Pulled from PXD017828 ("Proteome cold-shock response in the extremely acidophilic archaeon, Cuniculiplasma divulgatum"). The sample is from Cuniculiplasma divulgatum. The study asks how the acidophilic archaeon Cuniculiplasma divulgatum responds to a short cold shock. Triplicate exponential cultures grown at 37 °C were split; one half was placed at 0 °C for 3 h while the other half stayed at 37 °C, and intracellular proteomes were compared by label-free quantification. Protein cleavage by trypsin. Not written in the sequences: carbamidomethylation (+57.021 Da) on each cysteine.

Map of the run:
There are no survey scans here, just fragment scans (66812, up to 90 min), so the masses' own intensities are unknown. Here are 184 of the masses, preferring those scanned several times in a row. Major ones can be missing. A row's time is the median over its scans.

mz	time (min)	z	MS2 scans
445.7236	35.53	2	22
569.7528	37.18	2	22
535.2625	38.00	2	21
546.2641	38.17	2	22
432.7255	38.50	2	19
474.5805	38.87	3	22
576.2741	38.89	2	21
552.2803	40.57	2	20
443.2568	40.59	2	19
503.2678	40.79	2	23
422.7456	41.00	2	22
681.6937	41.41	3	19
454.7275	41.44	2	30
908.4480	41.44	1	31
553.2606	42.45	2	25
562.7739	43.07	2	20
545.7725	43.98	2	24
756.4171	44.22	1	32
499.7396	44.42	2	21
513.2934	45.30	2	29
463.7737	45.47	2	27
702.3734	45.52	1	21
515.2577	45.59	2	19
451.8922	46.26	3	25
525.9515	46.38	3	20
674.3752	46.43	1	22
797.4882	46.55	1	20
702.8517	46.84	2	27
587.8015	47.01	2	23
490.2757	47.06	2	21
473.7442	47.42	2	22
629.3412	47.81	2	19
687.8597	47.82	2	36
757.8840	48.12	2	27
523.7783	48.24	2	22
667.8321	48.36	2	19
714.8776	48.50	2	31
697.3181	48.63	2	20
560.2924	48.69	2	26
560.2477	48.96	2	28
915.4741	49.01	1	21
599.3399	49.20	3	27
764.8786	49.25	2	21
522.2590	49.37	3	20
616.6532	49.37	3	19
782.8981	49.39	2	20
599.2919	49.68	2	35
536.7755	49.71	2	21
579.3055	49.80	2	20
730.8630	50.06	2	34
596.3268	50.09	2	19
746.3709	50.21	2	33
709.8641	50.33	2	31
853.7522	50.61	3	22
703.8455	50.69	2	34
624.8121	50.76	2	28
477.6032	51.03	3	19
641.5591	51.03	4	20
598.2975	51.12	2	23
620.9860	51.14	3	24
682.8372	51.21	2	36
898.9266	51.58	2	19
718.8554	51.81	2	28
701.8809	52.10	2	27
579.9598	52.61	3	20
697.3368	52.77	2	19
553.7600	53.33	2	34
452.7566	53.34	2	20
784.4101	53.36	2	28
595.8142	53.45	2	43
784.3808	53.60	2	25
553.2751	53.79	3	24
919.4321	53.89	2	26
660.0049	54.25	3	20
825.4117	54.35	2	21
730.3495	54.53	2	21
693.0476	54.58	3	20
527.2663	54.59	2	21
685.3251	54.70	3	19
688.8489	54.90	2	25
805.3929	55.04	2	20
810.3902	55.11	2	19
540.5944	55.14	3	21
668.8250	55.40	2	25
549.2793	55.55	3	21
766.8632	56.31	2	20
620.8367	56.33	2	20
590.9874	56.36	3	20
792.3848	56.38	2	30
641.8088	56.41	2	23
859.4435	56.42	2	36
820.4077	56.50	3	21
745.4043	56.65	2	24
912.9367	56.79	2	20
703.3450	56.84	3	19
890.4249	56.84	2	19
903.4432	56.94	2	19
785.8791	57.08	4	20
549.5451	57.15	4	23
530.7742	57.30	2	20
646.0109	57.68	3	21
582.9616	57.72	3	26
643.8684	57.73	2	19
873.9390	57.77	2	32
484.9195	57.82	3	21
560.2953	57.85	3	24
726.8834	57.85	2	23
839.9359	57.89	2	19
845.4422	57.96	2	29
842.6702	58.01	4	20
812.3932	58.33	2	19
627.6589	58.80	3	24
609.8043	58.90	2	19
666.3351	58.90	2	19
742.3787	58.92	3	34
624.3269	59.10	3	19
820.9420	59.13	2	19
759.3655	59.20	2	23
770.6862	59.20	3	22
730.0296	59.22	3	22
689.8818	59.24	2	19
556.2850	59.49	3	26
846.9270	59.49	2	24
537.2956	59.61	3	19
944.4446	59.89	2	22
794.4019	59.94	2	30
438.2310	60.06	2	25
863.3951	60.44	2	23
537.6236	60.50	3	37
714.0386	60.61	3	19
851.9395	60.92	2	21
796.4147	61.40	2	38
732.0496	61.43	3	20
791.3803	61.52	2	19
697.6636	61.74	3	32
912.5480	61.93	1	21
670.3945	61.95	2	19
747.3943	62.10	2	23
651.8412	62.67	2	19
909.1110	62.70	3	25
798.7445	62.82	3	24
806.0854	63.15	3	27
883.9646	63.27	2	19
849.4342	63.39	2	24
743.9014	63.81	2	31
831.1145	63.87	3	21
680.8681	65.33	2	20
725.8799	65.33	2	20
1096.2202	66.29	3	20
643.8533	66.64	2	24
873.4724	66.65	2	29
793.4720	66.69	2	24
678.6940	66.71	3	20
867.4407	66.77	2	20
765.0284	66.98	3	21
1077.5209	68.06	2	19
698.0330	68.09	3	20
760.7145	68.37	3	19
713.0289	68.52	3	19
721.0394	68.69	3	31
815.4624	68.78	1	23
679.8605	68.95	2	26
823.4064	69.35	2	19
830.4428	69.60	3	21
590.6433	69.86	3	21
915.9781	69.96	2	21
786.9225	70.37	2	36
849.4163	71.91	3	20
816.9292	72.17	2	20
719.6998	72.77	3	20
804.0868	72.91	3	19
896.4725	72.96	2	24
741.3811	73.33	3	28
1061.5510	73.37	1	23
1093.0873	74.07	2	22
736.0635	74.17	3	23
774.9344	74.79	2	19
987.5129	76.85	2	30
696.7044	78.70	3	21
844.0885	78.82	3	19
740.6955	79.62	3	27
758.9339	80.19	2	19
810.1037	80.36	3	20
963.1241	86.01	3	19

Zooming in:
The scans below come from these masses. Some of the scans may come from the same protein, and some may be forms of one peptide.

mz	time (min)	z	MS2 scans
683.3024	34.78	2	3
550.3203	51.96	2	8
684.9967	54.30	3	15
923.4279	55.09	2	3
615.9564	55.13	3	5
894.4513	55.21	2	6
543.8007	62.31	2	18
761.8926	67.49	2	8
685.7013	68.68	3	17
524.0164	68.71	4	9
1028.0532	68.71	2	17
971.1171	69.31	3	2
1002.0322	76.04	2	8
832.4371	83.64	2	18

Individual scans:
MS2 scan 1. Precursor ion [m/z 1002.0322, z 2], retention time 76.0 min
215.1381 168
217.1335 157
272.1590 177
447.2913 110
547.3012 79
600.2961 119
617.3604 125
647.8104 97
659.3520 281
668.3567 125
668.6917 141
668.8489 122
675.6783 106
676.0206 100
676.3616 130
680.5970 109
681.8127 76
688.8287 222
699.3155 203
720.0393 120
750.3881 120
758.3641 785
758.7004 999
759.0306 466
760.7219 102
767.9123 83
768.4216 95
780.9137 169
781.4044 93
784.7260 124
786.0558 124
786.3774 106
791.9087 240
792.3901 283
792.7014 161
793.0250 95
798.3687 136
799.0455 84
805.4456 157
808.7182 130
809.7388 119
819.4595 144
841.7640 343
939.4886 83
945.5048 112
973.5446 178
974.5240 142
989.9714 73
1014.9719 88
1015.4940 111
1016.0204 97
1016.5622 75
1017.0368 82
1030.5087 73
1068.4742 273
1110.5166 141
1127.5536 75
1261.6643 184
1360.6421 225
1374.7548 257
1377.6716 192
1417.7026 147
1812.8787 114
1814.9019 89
Candidate peptides: {"ELTVPVTINQFNIDIMR": "uncertain"}
Peak labels: 780.9137 -> y13 2+ | 215.1381 -> a2

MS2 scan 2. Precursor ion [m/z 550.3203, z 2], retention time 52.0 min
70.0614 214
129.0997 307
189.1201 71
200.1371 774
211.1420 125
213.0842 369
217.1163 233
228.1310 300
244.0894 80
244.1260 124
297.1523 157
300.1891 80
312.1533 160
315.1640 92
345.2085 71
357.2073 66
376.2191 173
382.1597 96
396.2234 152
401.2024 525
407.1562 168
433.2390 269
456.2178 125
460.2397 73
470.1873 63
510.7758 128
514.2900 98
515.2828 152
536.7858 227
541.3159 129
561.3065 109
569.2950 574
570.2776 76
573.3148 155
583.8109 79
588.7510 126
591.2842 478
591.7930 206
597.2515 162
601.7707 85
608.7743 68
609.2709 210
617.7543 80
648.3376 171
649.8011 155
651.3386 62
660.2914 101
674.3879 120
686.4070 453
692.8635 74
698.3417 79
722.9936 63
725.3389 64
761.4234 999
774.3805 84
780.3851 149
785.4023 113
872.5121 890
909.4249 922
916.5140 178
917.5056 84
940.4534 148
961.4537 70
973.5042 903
Candidate peptides: {"NLSVILDKPT": "secure"}
Peak labels: 217.1163 -> y2 | 345.2085 -> y3 | 460.2397 -> y4 | 573.3148 -> y5 | 686.4070 -> y6 | 872.5121 -> y8 | 228.1310 -> b2 | 315.1640 -> b3 | 297.1523 -> b3-H2O | 396.2234 -> b4-H2O | 200.1371 -> a2 | 541.3159 -> precursor-H2O 2+ | 300.1891 -> internal LSV | 357.2073 -> internal LDK

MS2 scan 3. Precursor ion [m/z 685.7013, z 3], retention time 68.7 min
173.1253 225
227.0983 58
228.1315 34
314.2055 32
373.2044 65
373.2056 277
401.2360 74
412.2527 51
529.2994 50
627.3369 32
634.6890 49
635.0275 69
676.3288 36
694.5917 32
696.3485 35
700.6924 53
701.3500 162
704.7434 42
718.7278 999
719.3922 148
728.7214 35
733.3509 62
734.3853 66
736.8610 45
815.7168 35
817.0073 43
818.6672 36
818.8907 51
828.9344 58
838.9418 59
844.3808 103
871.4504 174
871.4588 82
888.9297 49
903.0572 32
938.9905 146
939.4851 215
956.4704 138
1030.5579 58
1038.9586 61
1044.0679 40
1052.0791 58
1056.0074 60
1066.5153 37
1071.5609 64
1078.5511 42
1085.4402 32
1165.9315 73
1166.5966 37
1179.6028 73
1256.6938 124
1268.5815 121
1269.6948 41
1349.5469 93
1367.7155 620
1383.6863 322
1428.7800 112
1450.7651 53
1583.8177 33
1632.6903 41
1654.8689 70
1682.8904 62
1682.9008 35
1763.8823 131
Candidate peptides: {"TVISPEPFLSINEVGVPEK": "secure"}
Peak labels: 373.2056 -> y3 | 529.2994 -> y5 | 871.4504 -> y8 | 1428.7800 -> y13 | 1654.8689 -> y15 | 314.2055 -> b3 | 401.2360 -> b4 | 627.3369 -> b6 | 871.4588 -> b8 | 1071.5609 -> b10 | 1583.8177 -> b15 | 1682.9008 -> b16 | 228.1315 -> y4-NH3 2+ | 173.1253 -> a2

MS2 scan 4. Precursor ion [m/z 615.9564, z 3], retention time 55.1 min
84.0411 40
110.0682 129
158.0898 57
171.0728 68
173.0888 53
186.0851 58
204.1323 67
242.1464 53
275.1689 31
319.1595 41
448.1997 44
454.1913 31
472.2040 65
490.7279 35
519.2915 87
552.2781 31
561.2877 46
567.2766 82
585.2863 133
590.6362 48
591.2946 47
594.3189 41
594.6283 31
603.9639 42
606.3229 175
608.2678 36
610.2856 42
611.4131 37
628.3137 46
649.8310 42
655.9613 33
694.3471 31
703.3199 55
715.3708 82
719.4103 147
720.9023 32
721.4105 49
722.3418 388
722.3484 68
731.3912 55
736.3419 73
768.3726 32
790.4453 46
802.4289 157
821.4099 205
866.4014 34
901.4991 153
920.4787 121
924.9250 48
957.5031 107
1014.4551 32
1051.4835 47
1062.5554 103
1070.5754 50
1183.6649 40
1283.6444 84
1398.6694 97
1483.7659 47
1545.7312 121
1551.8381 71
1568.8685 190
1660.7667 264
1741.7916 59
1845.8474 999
Candidate peptides: {"NADFDGDEMNLHVLQK": "uncertain"}
Peak labels: 275.1689 -> y2 | 1283.6444 -> y11 | 1398.6694 -> y12 | 1545.7312 -> y13 | 1660.7667 -> y14 | 866.4014 -> y15 2+ | 186.0851 -> b2 | 158.0898 -> a2 | 610.2856 -> precursor-NH3 3+ | 1845.8474 -> precursor

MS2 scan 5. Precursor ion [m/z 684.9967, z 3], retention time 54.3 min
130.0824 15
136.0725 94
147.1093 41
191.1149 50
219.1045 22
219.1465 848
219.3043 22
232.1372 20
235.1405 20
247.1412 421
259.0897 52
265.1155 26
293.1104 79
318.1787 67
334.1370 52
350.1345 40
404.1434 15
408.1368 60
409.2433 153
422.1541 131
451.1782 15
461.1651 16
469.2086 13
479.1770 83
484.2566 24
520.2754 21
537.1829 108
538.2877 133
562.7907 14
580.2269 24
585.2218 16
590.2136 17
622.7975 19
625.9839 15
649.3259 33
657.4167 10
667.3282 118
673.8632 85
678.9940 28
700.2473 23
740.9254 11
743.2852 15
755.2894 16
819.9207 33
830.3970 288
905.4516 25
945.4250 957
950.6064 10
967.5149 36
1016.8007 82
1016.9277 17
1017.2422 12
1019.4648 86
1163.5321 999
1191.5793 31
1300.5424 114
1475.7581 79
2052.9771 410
Candidate peptides: {"ENGNYESGVNYILRPDGR": "probable"}
Peak labels: 232.1372 -> y2 | 673.8632 -> y12 2+ | 1475.7581 -> y13 | 819.9207 -> y14 2+ | 905.4516 -> y16 2+ | 678.9940 -> precursor-H2O 3+ | 2052.9771 -> precursor

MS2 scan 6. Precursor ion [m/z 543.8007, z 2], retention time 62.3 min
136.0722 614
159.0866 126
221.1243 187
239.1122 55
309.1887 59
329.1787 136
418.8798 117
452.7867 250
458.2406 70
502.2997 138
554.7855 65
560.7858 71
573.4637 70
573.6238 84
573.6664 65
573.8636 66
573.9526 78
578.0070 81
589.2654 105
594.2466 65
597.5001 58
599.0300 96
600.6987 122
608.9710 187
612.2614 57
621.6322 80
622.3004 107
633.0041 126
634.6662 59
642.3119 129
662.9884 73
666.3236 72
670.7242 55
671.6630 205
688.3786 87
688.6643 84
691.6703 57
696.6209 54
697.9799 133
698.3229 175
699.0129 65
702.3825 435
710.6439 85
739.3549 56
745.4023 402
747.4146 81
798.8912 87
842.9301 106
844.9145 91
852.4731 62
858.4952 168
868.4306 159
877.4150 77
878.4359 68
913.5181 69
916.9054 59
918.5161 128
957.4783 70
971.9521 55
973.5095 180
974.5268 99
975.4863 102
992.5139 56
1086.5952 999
Candidate peptides: {"IDIGWVVER": "probable"}
Peak labels: 502.2997 -> y4 | 688.3786 -> y5 | 745.4023 -> y6 | 973.5095 -> y8 | 1086.5952 -> precursor

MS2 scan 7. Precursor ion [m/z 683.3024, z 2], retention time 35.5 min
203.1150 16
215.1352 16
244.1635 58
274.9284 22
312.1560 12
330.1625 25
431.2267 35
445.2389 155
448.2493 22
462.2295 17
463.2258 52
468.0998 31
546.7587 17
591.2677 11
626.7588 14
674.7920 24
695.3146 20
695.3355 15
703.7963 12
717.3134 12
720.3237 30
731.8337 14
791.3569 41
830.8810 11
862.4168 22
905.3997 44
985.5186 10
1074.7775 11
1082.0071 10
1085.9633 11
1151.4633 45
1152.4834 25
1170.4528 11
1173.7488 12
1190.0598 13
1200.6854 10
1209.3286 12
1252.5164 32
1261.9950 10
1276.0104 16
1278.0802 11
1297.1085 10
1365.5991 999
Candidate peptides: {"ITDMNAEDNSQK": "probable"}
Peak labels: 591.2677 -> y5 | 720.3237 -> y6 | 791.3569 -> y7 | 905.3997 -> y8 | 1151.4633 -> y10 | 1252.5164 -> y11 | 626.7588 -> y11 2+ | 215.1352 -> b2 | 330.1625 -> b3 | 312.1560 -> b3-H2O | 674.7920 -> precursor-NH3 2+ | 1365.5991 -> precursor

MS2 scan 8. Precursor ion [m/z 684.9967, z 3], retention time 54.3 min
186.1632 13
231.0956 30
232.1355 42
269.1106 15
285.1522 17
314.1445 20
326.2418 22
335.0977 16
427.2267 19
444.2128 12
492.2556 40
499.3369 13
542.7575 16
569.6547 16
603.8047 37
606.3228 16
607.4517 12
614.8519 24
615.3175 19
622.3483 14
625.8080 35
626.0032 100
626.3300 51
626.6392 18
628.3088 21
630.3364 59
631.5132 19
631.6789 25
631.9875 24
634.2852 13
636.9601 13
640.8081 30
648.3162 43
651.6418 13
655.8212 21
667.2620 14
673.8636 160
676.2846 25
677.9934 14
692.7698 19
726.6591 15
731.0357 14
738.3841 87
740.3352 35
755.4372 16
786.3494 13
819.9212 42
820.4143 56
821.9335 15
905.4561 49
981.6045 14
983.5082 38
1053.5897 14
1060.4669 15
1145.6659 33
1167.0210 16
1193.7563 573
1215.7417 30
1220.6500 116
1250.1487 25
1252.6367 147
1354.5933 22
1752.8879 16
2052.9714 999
Same precursor as scan 5 and at about the same time. Recurring here: that scan's y12 2+, y14 2+ and y16 2+.
Candidate peptides: {"ENGNYESGVNYILRPDGR": "probable"}
Peak labels: 444.2128 -> y4 | 630.3364 -> y11 2+ | 673.8636 -> y12 2+ | 738.3841 -> y13 2+ | 819.9212 -> y14 2+ | 1752.8879 -> y15 | 905.4561 -> y16 2+ | 2052.9714 -> precursor

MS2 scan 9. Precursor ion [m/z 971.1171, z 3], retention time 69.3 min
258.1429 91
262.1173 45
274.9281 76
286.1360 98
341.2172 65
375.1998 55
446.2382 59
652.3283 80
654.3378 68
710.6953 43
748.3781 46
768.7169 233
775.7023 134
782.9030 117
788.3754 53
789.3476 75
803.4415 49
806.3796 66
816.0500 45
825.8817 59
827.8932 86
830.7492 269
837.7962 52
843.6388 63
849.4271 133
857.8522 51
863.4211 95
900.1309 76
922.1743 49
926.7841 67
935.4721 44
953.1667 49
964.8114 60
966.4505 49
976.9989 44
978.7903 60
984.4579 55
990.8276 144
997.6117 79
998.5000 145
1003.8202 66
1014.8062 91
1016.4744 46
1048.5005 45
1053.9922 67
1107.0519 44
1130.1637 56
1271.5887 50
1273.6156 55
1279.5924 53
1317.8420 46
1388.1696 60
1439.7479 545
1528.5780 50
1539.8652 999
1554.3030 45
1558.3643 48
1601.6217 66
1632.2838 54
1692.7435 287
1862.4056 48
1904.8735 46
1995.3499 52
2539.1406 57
Candidate peptides: {"FNLAVCTPYNADFDGDEMNLHVLQK": "uncertain"}
Peak labels: 262.1173 -> b2 | 375.1998 -> b3 | 446.2382 -> b4 | 806.3796 -> b7 | 258.1429 -> y2-NH3 | 788.3754 -> b7-H2O | 789.3476 -> b7-NH3 | 1048.5005 -> b9-H2O

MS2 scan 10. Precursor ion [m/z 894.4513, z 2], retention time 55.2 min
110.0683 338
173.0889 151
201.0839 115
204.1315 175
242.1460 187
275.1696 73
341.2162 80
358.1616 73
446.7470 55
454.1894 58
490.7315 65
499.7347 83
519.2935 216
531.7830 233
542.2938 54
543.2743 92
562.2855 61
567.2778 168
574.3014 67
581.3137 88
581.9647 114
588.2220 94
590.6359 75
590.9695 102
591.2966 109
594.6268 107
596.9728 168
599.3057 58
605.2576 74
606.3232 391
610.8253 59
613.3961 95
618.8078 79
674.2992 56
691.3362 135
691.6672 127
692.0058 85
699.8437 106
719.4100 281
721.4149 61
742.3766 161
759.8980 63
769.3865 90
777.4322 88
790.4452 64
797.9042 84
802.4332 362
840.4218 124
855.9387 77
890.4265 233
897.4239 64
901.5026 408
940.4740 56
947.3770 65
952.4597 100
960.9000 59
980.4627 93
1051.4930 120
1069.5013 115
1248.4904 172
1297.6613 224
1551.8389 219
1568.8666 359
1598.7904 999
Candidate peptides: {"MIHGTIDETAISPFAGK": "probable"}
Peak labels: 204.1315 -> y2 | 275.1696 -> y3 | 519.2935 -> y5 | 606.3232 -> y6 | 719.4100 -> y7 | 790.4452 -> y8 | 897.4239 -> b8 | 499.7347 -> b9 2+ | 1069.5013 -> b10 | 980.4627 -> b9-H2O | 490.7315 -> b9-H2O 2+ | 1051.4930 -> b10-H2O

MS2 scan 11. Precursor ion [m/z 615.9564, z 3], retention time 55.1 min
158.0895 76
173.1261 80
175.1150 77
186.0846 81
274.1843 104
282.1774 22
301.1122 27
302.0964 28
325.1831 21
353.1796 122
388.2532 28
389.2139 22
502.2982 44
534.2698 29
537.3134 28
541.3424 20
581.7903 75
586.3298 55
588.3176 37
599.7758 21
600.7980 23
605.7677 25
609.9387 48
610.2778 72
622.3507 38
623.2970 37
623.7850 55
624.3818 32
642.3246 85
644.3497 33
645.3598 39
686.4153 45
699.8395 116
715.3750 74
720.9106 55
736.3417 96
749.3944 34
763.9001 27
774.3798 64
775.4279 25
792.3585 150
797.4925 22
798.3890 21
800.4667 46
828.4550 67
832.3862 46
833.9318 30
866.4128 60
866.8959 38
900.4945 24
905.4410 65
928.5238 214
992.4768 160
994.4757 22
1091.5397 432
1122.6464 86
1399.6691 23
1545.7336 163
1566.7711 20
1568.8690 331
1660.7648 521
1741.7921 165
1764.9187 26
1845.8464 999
Candidate peptides: {"NADFDGDEMNLHVLQK": "uncertain"}
Peak labels: 388.2532 -> y3 | 624.3818 -> y5 | 642.3246 -> y11 2+ | 699.8395 -> y12 2+ | 1545.7336 -> y13 | 1660.7648 -> y14 | 866.4128 -> y15 2+ | 186.0846 -> b2 | 301.1122 -> b3 | 158.0895 -> a2 | 609.9387 -> precursor-H2O 3+ | 610.2778 -> precursor-NH3 3+ | 1845.8464 -> precursor | 302.0964 -> internal GDE

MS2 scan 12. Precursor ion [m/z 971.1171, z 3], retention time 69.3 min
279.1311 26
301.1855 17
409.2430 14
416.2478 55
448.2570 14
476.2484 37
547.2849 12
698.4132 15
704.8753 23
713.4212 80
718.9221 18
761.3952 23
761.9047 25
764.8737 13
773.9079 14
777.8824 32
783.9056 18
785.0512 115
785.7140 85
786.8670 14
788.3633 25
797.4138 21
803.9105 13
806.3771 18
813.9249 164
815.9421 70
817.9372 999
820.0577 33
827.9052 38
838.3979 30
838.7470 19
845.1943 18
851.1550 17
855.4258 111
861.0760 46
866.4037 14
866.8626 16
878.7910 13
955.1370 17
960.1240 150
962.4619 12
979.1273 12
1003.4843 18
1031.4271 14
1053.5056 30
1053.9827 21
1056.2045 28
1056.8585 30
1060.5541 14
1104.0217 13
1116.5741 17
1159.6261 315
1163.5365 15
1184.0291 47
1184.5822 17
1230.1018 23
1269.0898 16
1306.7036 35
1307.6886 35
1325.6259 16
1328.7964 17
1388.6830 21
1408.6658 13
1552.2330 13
Candidate peptides: {"FNLAVCTPYNADFDGDEMNLHVLQK": "probable"}
Peak labels: 866.4037 -> y15 2+ | 1053.5056 -> y18 2+ | 1104.0217 -> y19 2+ | 1184.0291 -> y20 2+ | 1269.0898 -> y22 2+ | 1325.6259 -> y23 2+ | 806.3771 -> b7 | 547.2849 -> y9-H2O 2+ | 764.8737 -> y13-NH3 2+ | 788.3633 -> b7-H2O | 1163.5365 -> b10-NH3

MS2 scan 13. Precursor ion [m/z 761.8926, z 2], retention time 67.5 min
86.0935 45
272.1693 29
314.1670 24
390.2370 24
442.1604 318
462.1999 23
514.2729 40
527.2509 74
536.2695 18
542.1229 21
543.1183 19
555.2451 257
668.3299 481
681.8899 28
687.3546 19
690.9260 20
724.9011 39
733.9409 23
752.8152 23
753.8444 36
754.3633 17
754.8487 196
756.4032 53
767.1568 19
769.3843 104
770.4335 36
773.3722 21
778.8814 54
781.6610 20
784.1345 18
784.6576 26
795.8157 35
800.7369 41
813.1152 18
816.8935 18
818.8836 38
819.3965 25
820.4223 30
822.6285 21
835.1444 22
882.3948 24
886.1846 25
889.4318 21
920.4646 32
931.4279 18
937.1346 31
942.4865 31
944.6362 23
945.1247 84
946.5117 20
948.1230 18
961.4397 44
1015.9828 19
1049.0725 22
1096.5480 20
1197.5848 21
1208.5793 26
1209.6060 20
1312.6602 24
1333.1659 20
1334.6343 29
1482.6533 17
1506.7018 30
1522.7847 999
Candidate peptides: {"IPDDDLIYFGLNK": "uncertain"}
Peak labels: 1312.6602 -> y11 | 1522.7847 -> precursor | 86.0935 -> immonium L/I

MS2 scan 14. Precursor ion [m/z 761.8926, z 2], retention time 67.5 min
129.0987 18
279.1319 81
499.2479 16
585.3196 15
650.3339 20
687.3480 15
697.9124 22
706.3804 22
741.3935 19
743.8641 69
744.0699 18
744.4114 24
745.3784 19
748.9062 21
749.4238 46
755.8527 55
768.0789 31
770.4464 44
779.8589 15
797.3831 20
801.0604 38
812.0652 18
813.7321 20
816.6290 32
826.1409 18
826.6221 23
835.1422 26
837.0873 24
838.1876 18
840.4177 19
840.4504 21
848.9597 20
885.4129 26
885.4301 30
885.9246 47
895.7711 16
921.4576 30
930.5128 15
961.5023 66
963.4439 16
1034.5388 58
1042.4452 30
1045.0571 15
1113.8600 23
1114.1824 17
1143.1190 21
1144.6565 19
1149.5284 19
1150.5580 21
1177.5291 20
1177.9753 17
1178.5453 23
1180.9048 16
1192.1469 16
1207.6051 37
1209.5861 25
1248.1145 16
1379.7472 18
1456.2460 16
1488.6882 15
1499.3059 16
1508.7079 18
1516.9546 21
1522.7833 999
Candidate peptides: {"IPDDDLIYFGLNK": "uncertain"}
Peak labels: 741.3935 -> y6 | 1149.5284 -> b10 | 1522.7833 -> precursor

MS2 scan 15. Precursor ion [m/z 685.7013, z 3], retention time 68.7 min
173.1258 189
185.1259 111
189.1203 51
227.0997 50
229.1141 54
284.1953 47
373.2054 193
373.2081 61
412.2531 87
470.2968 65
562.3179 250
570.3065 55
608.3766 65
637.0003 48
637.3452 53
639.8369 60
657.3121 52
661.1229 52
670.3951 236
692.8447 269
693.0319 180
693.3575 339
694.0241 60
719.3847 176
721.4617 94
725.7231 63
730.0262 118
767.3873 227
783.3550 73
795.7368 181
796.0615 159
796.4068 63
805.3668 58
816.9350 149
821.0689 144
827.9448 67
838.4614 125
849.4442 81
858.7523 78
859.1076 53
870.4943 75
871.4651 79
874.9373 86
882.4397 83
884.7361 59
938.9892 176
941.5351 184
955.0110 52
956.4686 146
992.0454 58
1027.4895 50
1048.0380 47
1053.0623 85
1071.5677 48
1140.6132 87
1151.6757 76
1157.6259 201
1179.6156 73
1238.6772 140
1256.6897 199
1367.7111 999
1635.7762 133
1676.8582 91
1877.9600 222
The same precursor as scan 3 and at about the same time. Shared peaks include that scan's b8, b10 and y3.
Candidate peptides: {"TVISPEPFLSINEVGVPEK": "uncertain"}
Peak labels: 373.2081 -> y3 | 827.9448 -> y15 2+ | 871.4651 -> b8 | 1071.5677 -> b10 | 173.1258 -> a2

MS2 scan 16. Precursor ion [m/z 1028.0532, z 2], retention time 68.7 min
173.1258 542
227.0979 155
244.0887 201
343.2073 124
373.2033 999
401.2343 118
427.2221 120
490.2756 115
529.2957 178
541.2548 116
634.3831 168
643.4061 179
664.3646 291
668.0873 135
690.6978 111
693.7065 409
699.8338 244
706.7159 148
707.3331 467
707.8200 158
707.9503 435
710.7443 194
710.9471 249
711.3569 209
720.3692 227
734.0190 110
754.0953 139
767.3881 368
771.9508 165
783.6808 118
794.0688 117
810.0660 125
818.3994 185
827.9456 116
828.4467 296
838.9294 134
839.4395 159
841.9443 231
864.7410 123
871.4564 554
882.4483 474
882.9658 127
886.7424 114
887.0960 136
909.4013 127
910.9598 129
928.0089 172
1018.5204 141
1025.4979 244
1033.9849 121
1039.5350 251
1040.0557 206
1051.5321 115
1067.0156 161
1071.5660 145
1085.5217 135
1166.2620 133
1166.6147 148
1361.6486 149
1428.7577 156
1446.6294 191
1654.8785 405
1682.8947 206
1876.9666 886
Same neutral mass as scan 3, in a different charge state and at about the same time. Shared peaks include that scan's b4, b8, b10, b16, y3, y5, y13 and y15.
Candidate peptides: {"TVISPEPFLSINEVGVPEK": "probable"}
Peak labels: 373.2033 -> y3 | 529.2957 -> y5 | 1428.7577 -> y13 | 1654.8785 -> y15 | 827.9456 -> y15 2+ | 928.0089 -> y17 2+ | 401.2343 -> b4 | 871.4564 -> b8 | 1071.5660 -> b10 | 1682.8947 -> b16 | 173.1258 -> a2

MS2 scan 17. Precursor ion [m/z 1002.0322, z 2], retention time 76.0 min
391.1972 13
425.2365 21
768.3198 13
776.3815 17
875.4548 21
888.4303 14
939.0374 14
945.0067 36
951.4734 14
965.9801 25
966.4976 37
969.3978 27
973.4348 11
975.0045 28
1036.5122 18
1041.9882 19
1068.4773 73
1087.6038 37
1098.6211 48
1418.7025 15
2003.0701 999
Candidate peptides: {"ELTVPVTINQFNIDIMR": "uncertain"}
Peak labels: 1036.5122 -> y8 | 425.2365 -> b4-H2O | 2003.0701 -> precursor

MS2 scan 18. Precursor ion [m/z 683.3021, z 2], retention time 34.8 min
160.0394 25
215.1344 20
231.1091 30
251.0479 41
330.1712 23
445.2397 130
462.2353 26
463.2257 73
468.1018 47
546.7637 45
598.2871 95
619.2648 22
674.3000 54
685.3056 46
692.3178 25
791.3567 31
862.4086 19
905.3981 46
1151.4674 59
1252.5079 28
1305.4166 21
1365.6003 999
The same precursor as scan 7. Shared peaks include scan 7's b3, y7, y8, y10 and y11.
Candidate peptides: {"ITDMNAEDNSQK": "probable"}
Peak labels: 791.3567 -> y7 | 905.3981 -> y8 | 1151.4674 -> y10 | 1252.5079 -> y11 | 330.1712 -> b3 | 674.3000 -> precursor-H2O 2+ | 1365.6003 -> precursor

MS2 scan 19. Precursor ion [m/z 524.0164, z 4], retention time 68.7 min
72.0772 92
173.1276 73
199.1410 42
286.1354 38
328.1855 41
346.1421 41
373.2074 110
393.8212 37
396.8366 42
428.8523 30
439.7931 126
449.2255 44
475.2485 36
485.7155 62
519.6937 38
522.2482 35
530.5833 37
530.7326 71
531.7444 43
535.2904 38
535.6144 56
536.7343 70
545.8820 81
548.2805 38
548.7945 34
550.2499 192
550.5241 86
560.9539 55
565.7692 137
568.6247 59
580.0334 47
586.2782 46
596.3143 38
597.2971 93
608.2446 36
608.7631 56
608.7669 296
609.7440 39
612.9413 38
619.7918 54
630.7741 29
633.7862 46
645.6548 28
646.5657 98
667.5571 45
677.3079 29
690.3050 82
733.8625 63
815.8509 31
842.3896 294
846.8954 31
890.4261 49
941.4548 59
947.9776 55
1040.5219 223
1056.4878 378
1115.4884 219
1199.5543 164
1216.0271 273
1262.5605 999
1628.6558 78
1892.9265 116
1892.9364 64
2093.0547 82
Candidate peptides: {"TVISPEPFLSINEVGVPEK and a calcium ion in place of two protons (+37.947 Da), position not fixed by the fragments": "outside chance"}
Peak labels: 373.2074 -> y3 | 733.8625 -> y13 2+ | 890.4261 -> y16 2+ | 1892.9364 -> y17 | 173.1276 -> a2 | 2093.0547 -> precursor

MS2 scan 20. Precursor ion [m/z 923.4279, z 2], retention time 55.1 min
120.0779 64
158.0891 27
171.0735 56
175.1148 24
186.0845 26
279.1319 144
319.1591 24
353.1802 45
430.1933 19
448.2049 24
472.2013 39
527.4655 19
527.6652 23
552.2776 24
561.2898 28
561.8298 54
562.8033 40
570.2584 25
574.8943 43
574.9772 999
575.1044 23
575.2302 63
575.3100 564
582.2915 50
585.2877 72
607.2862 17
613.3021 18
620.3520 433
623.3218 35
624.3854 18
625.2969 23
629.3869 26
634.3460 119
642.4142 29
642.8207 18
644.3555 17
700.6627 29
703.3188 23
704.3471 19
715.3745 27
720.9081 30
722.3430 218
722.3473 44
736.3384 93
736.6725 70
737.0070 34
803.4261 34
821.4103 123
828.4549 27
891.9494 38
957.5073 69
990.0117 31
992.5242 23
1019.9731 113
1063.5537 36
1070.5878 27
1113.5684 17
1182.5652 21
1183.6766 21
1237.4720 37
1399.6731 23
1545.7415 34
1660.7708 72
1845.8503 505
Candidate peptides: unidentified

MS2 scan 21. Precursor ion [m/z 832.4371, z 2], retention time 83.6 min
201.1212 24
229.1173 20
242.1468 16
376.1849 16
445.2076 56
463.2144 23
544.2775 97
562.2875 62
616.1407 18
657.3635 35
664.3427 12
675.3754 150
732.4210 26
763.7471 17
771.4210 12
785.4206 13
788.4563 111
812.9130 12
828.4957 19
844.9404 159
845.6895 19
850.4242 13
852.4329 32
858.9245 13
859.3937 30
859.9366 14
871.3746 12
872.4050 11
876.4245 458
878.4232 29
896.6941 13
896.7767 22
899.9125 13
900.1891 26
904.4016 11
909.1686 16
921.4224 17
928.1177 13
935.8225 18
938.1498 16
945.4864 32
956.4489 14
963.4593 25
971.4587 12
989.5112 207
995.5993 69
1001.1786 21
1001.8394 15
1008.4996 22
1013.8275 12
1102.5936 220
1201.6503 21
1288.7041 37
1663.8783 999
Candidate peptides: {"DIFSVILPDDFNLR": "secure"}
Peak labels: 664.3427 -> y5 | 876.4245 -> y7 | 989.5112 -> y8 | 1102.5936 -> y9 | 1201.6503 -> y10 | 1288.7041 -> y11 | 229.1173 -> b2 | 376.1849 -> b3 | 463.2144 -> b4 | 562.2875 -> b5 | 675.3754 -> b6 | 788.4563 -> b7 | 859.3937 -> y7-NH3 | 445.2076 -> b4-H2O | 544.2775 -> b5-H2O | 657.3635 -> b6-H2O | 201.1212 -> a2 | 1663.8783 -> precursor

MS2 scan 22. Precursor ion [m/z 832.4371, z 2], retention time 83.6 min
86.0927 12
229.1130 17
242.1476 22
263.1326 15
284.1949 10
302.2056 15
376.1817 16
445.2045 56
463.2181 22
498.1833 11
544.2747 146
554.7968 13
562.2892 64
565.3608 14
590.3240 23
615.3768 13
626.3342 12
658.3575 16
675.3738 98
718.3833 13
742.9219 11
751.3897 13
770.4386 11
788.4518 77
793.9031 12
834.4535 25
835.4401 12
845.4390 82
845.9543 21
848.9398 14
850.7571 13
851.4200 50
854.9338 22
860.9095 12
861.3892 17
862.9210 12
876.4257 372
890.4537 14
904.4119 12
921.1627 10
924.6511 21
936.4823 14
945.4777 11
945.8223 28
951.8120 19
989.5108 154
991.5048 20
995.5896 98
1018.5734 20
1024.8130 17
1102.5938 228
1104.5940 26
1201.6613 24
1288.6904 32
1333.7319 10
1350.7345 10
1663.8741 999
The same precursor as scan 21 and at about the same time. Recurring here: that scan's b5, b6, b7, y7, y8, y9, y10 and y11.
Candidate peptides: {"DIFSVILPDDFNLR": "probable"}
Peak labels: 876.4257 -> y7 | 989.5108 -> y8 | 1102.5938 -> y9 | 1201.6613 -> y10 | 1288.6904 -> y11 | 718.3833 -> y12 2+ | 376.1817 -> b3 | 463.2181 -> b4 | 562.2892 -> b5 | 675.3738 -> b6 | 788.4518 -> b7 | 445.2045 -> b4-H2O | 544.2747 -> b5-H2O | 770.4386 -> b7-H2O | 1663.8741 -> precursor

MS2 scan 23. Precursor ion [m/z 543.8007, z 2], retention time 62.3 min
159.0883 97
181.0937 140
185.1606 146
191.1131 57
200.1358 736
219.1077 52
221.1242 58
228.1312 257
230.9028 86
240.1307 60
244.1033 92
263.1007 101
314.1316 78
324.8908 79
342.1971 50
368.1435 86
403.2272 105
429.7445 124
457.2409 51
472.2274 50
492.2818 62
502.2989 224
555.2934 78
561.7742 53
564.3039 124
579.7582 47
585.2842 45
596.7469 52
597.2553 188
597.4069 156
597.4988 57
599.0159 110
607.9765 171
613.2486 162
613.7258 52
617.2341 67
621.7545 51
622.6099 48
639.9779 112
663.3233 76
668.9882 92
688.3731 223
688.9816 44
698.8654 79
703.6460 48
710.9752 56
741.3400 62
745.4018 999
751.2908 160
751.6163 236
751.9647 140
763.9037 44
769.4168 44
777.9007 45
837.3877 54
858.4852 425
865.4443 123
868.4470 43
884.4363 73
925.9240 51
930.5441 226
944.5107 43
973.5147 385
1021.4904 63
The same precursor as scan 6 and at about the same time. Recurring here: scan 6's y4, y5, y6 and y8.
Candidate peptides: {"IDIGWVVER": "secure"}
Peak labels: 403.2272 -> y3 | 502.2989 -> y4 | 688.3731 -> y5 | 745.4018 -> y6 | 858.4852 -> y7 | 429.7445 -> y7 2+ | 973.5147 -> y8 | 342.1971 -> b3

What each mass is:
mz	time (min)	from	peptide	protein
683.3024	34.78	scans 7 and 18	ITDMNAEDNSQK	rpo1N
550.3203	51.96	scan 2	NLSVILDKPT	rpo1N
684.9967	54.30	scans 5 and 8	ENGNYESGVNYILRPDGR	rpo1N
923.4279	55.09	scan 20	unassigned	-
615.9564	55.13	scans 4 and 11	NADFDGDEMNLHVLQK (uncertain)	rpo1N, if the peptide is right
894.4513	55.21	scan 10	MIHGTIDETAISPFAGK	rpo1N
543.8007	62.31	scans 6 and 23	IDIGWVVER	rpo1N
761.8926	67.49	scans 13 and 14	IPDDDLIYFGLNK (uncertain)	rpo1N, if the peptide is right
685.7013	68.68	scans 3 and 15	TVISPEPFLSINEVGVPEK	rpo1N
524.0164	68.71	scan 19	TVISPEPFLSINEVGVPEK plus a calcium ion in place of two protons (+37.947 Da), site not determined (only a guess)	rpo1N, if the peptide is right
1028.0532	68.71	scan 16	TVISPEPFLSINEVGVPEK	rpo1N
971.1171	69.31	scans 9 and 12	FNLAVCTPYNADFDGDEMNLHVLQK	rpo1N
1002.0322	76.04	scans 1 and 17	ELTVPVTINQFNIDIMR (uncertain)	rpo1N, if the peptide is right
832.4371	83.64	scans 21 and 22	DIFSVILPDDFNLR	rpo1N

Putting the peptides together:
- Scans 2, 3, 5, 6, 7, 8, 10, 12, 16, 18, 21, 22 and 23: 8 peptides of DNA-directed RNA polymerase subunit Rpo1N (rpo1N, A0A1N5VUE4). These scans cover residues 158-167, 332-350, 382-399, 403-423, 459-483, 564-577 and 614-630 of its 900 residues. Scans 1, 4, 9, 11, 13, 14, 15, 17 and 19 may belong here too.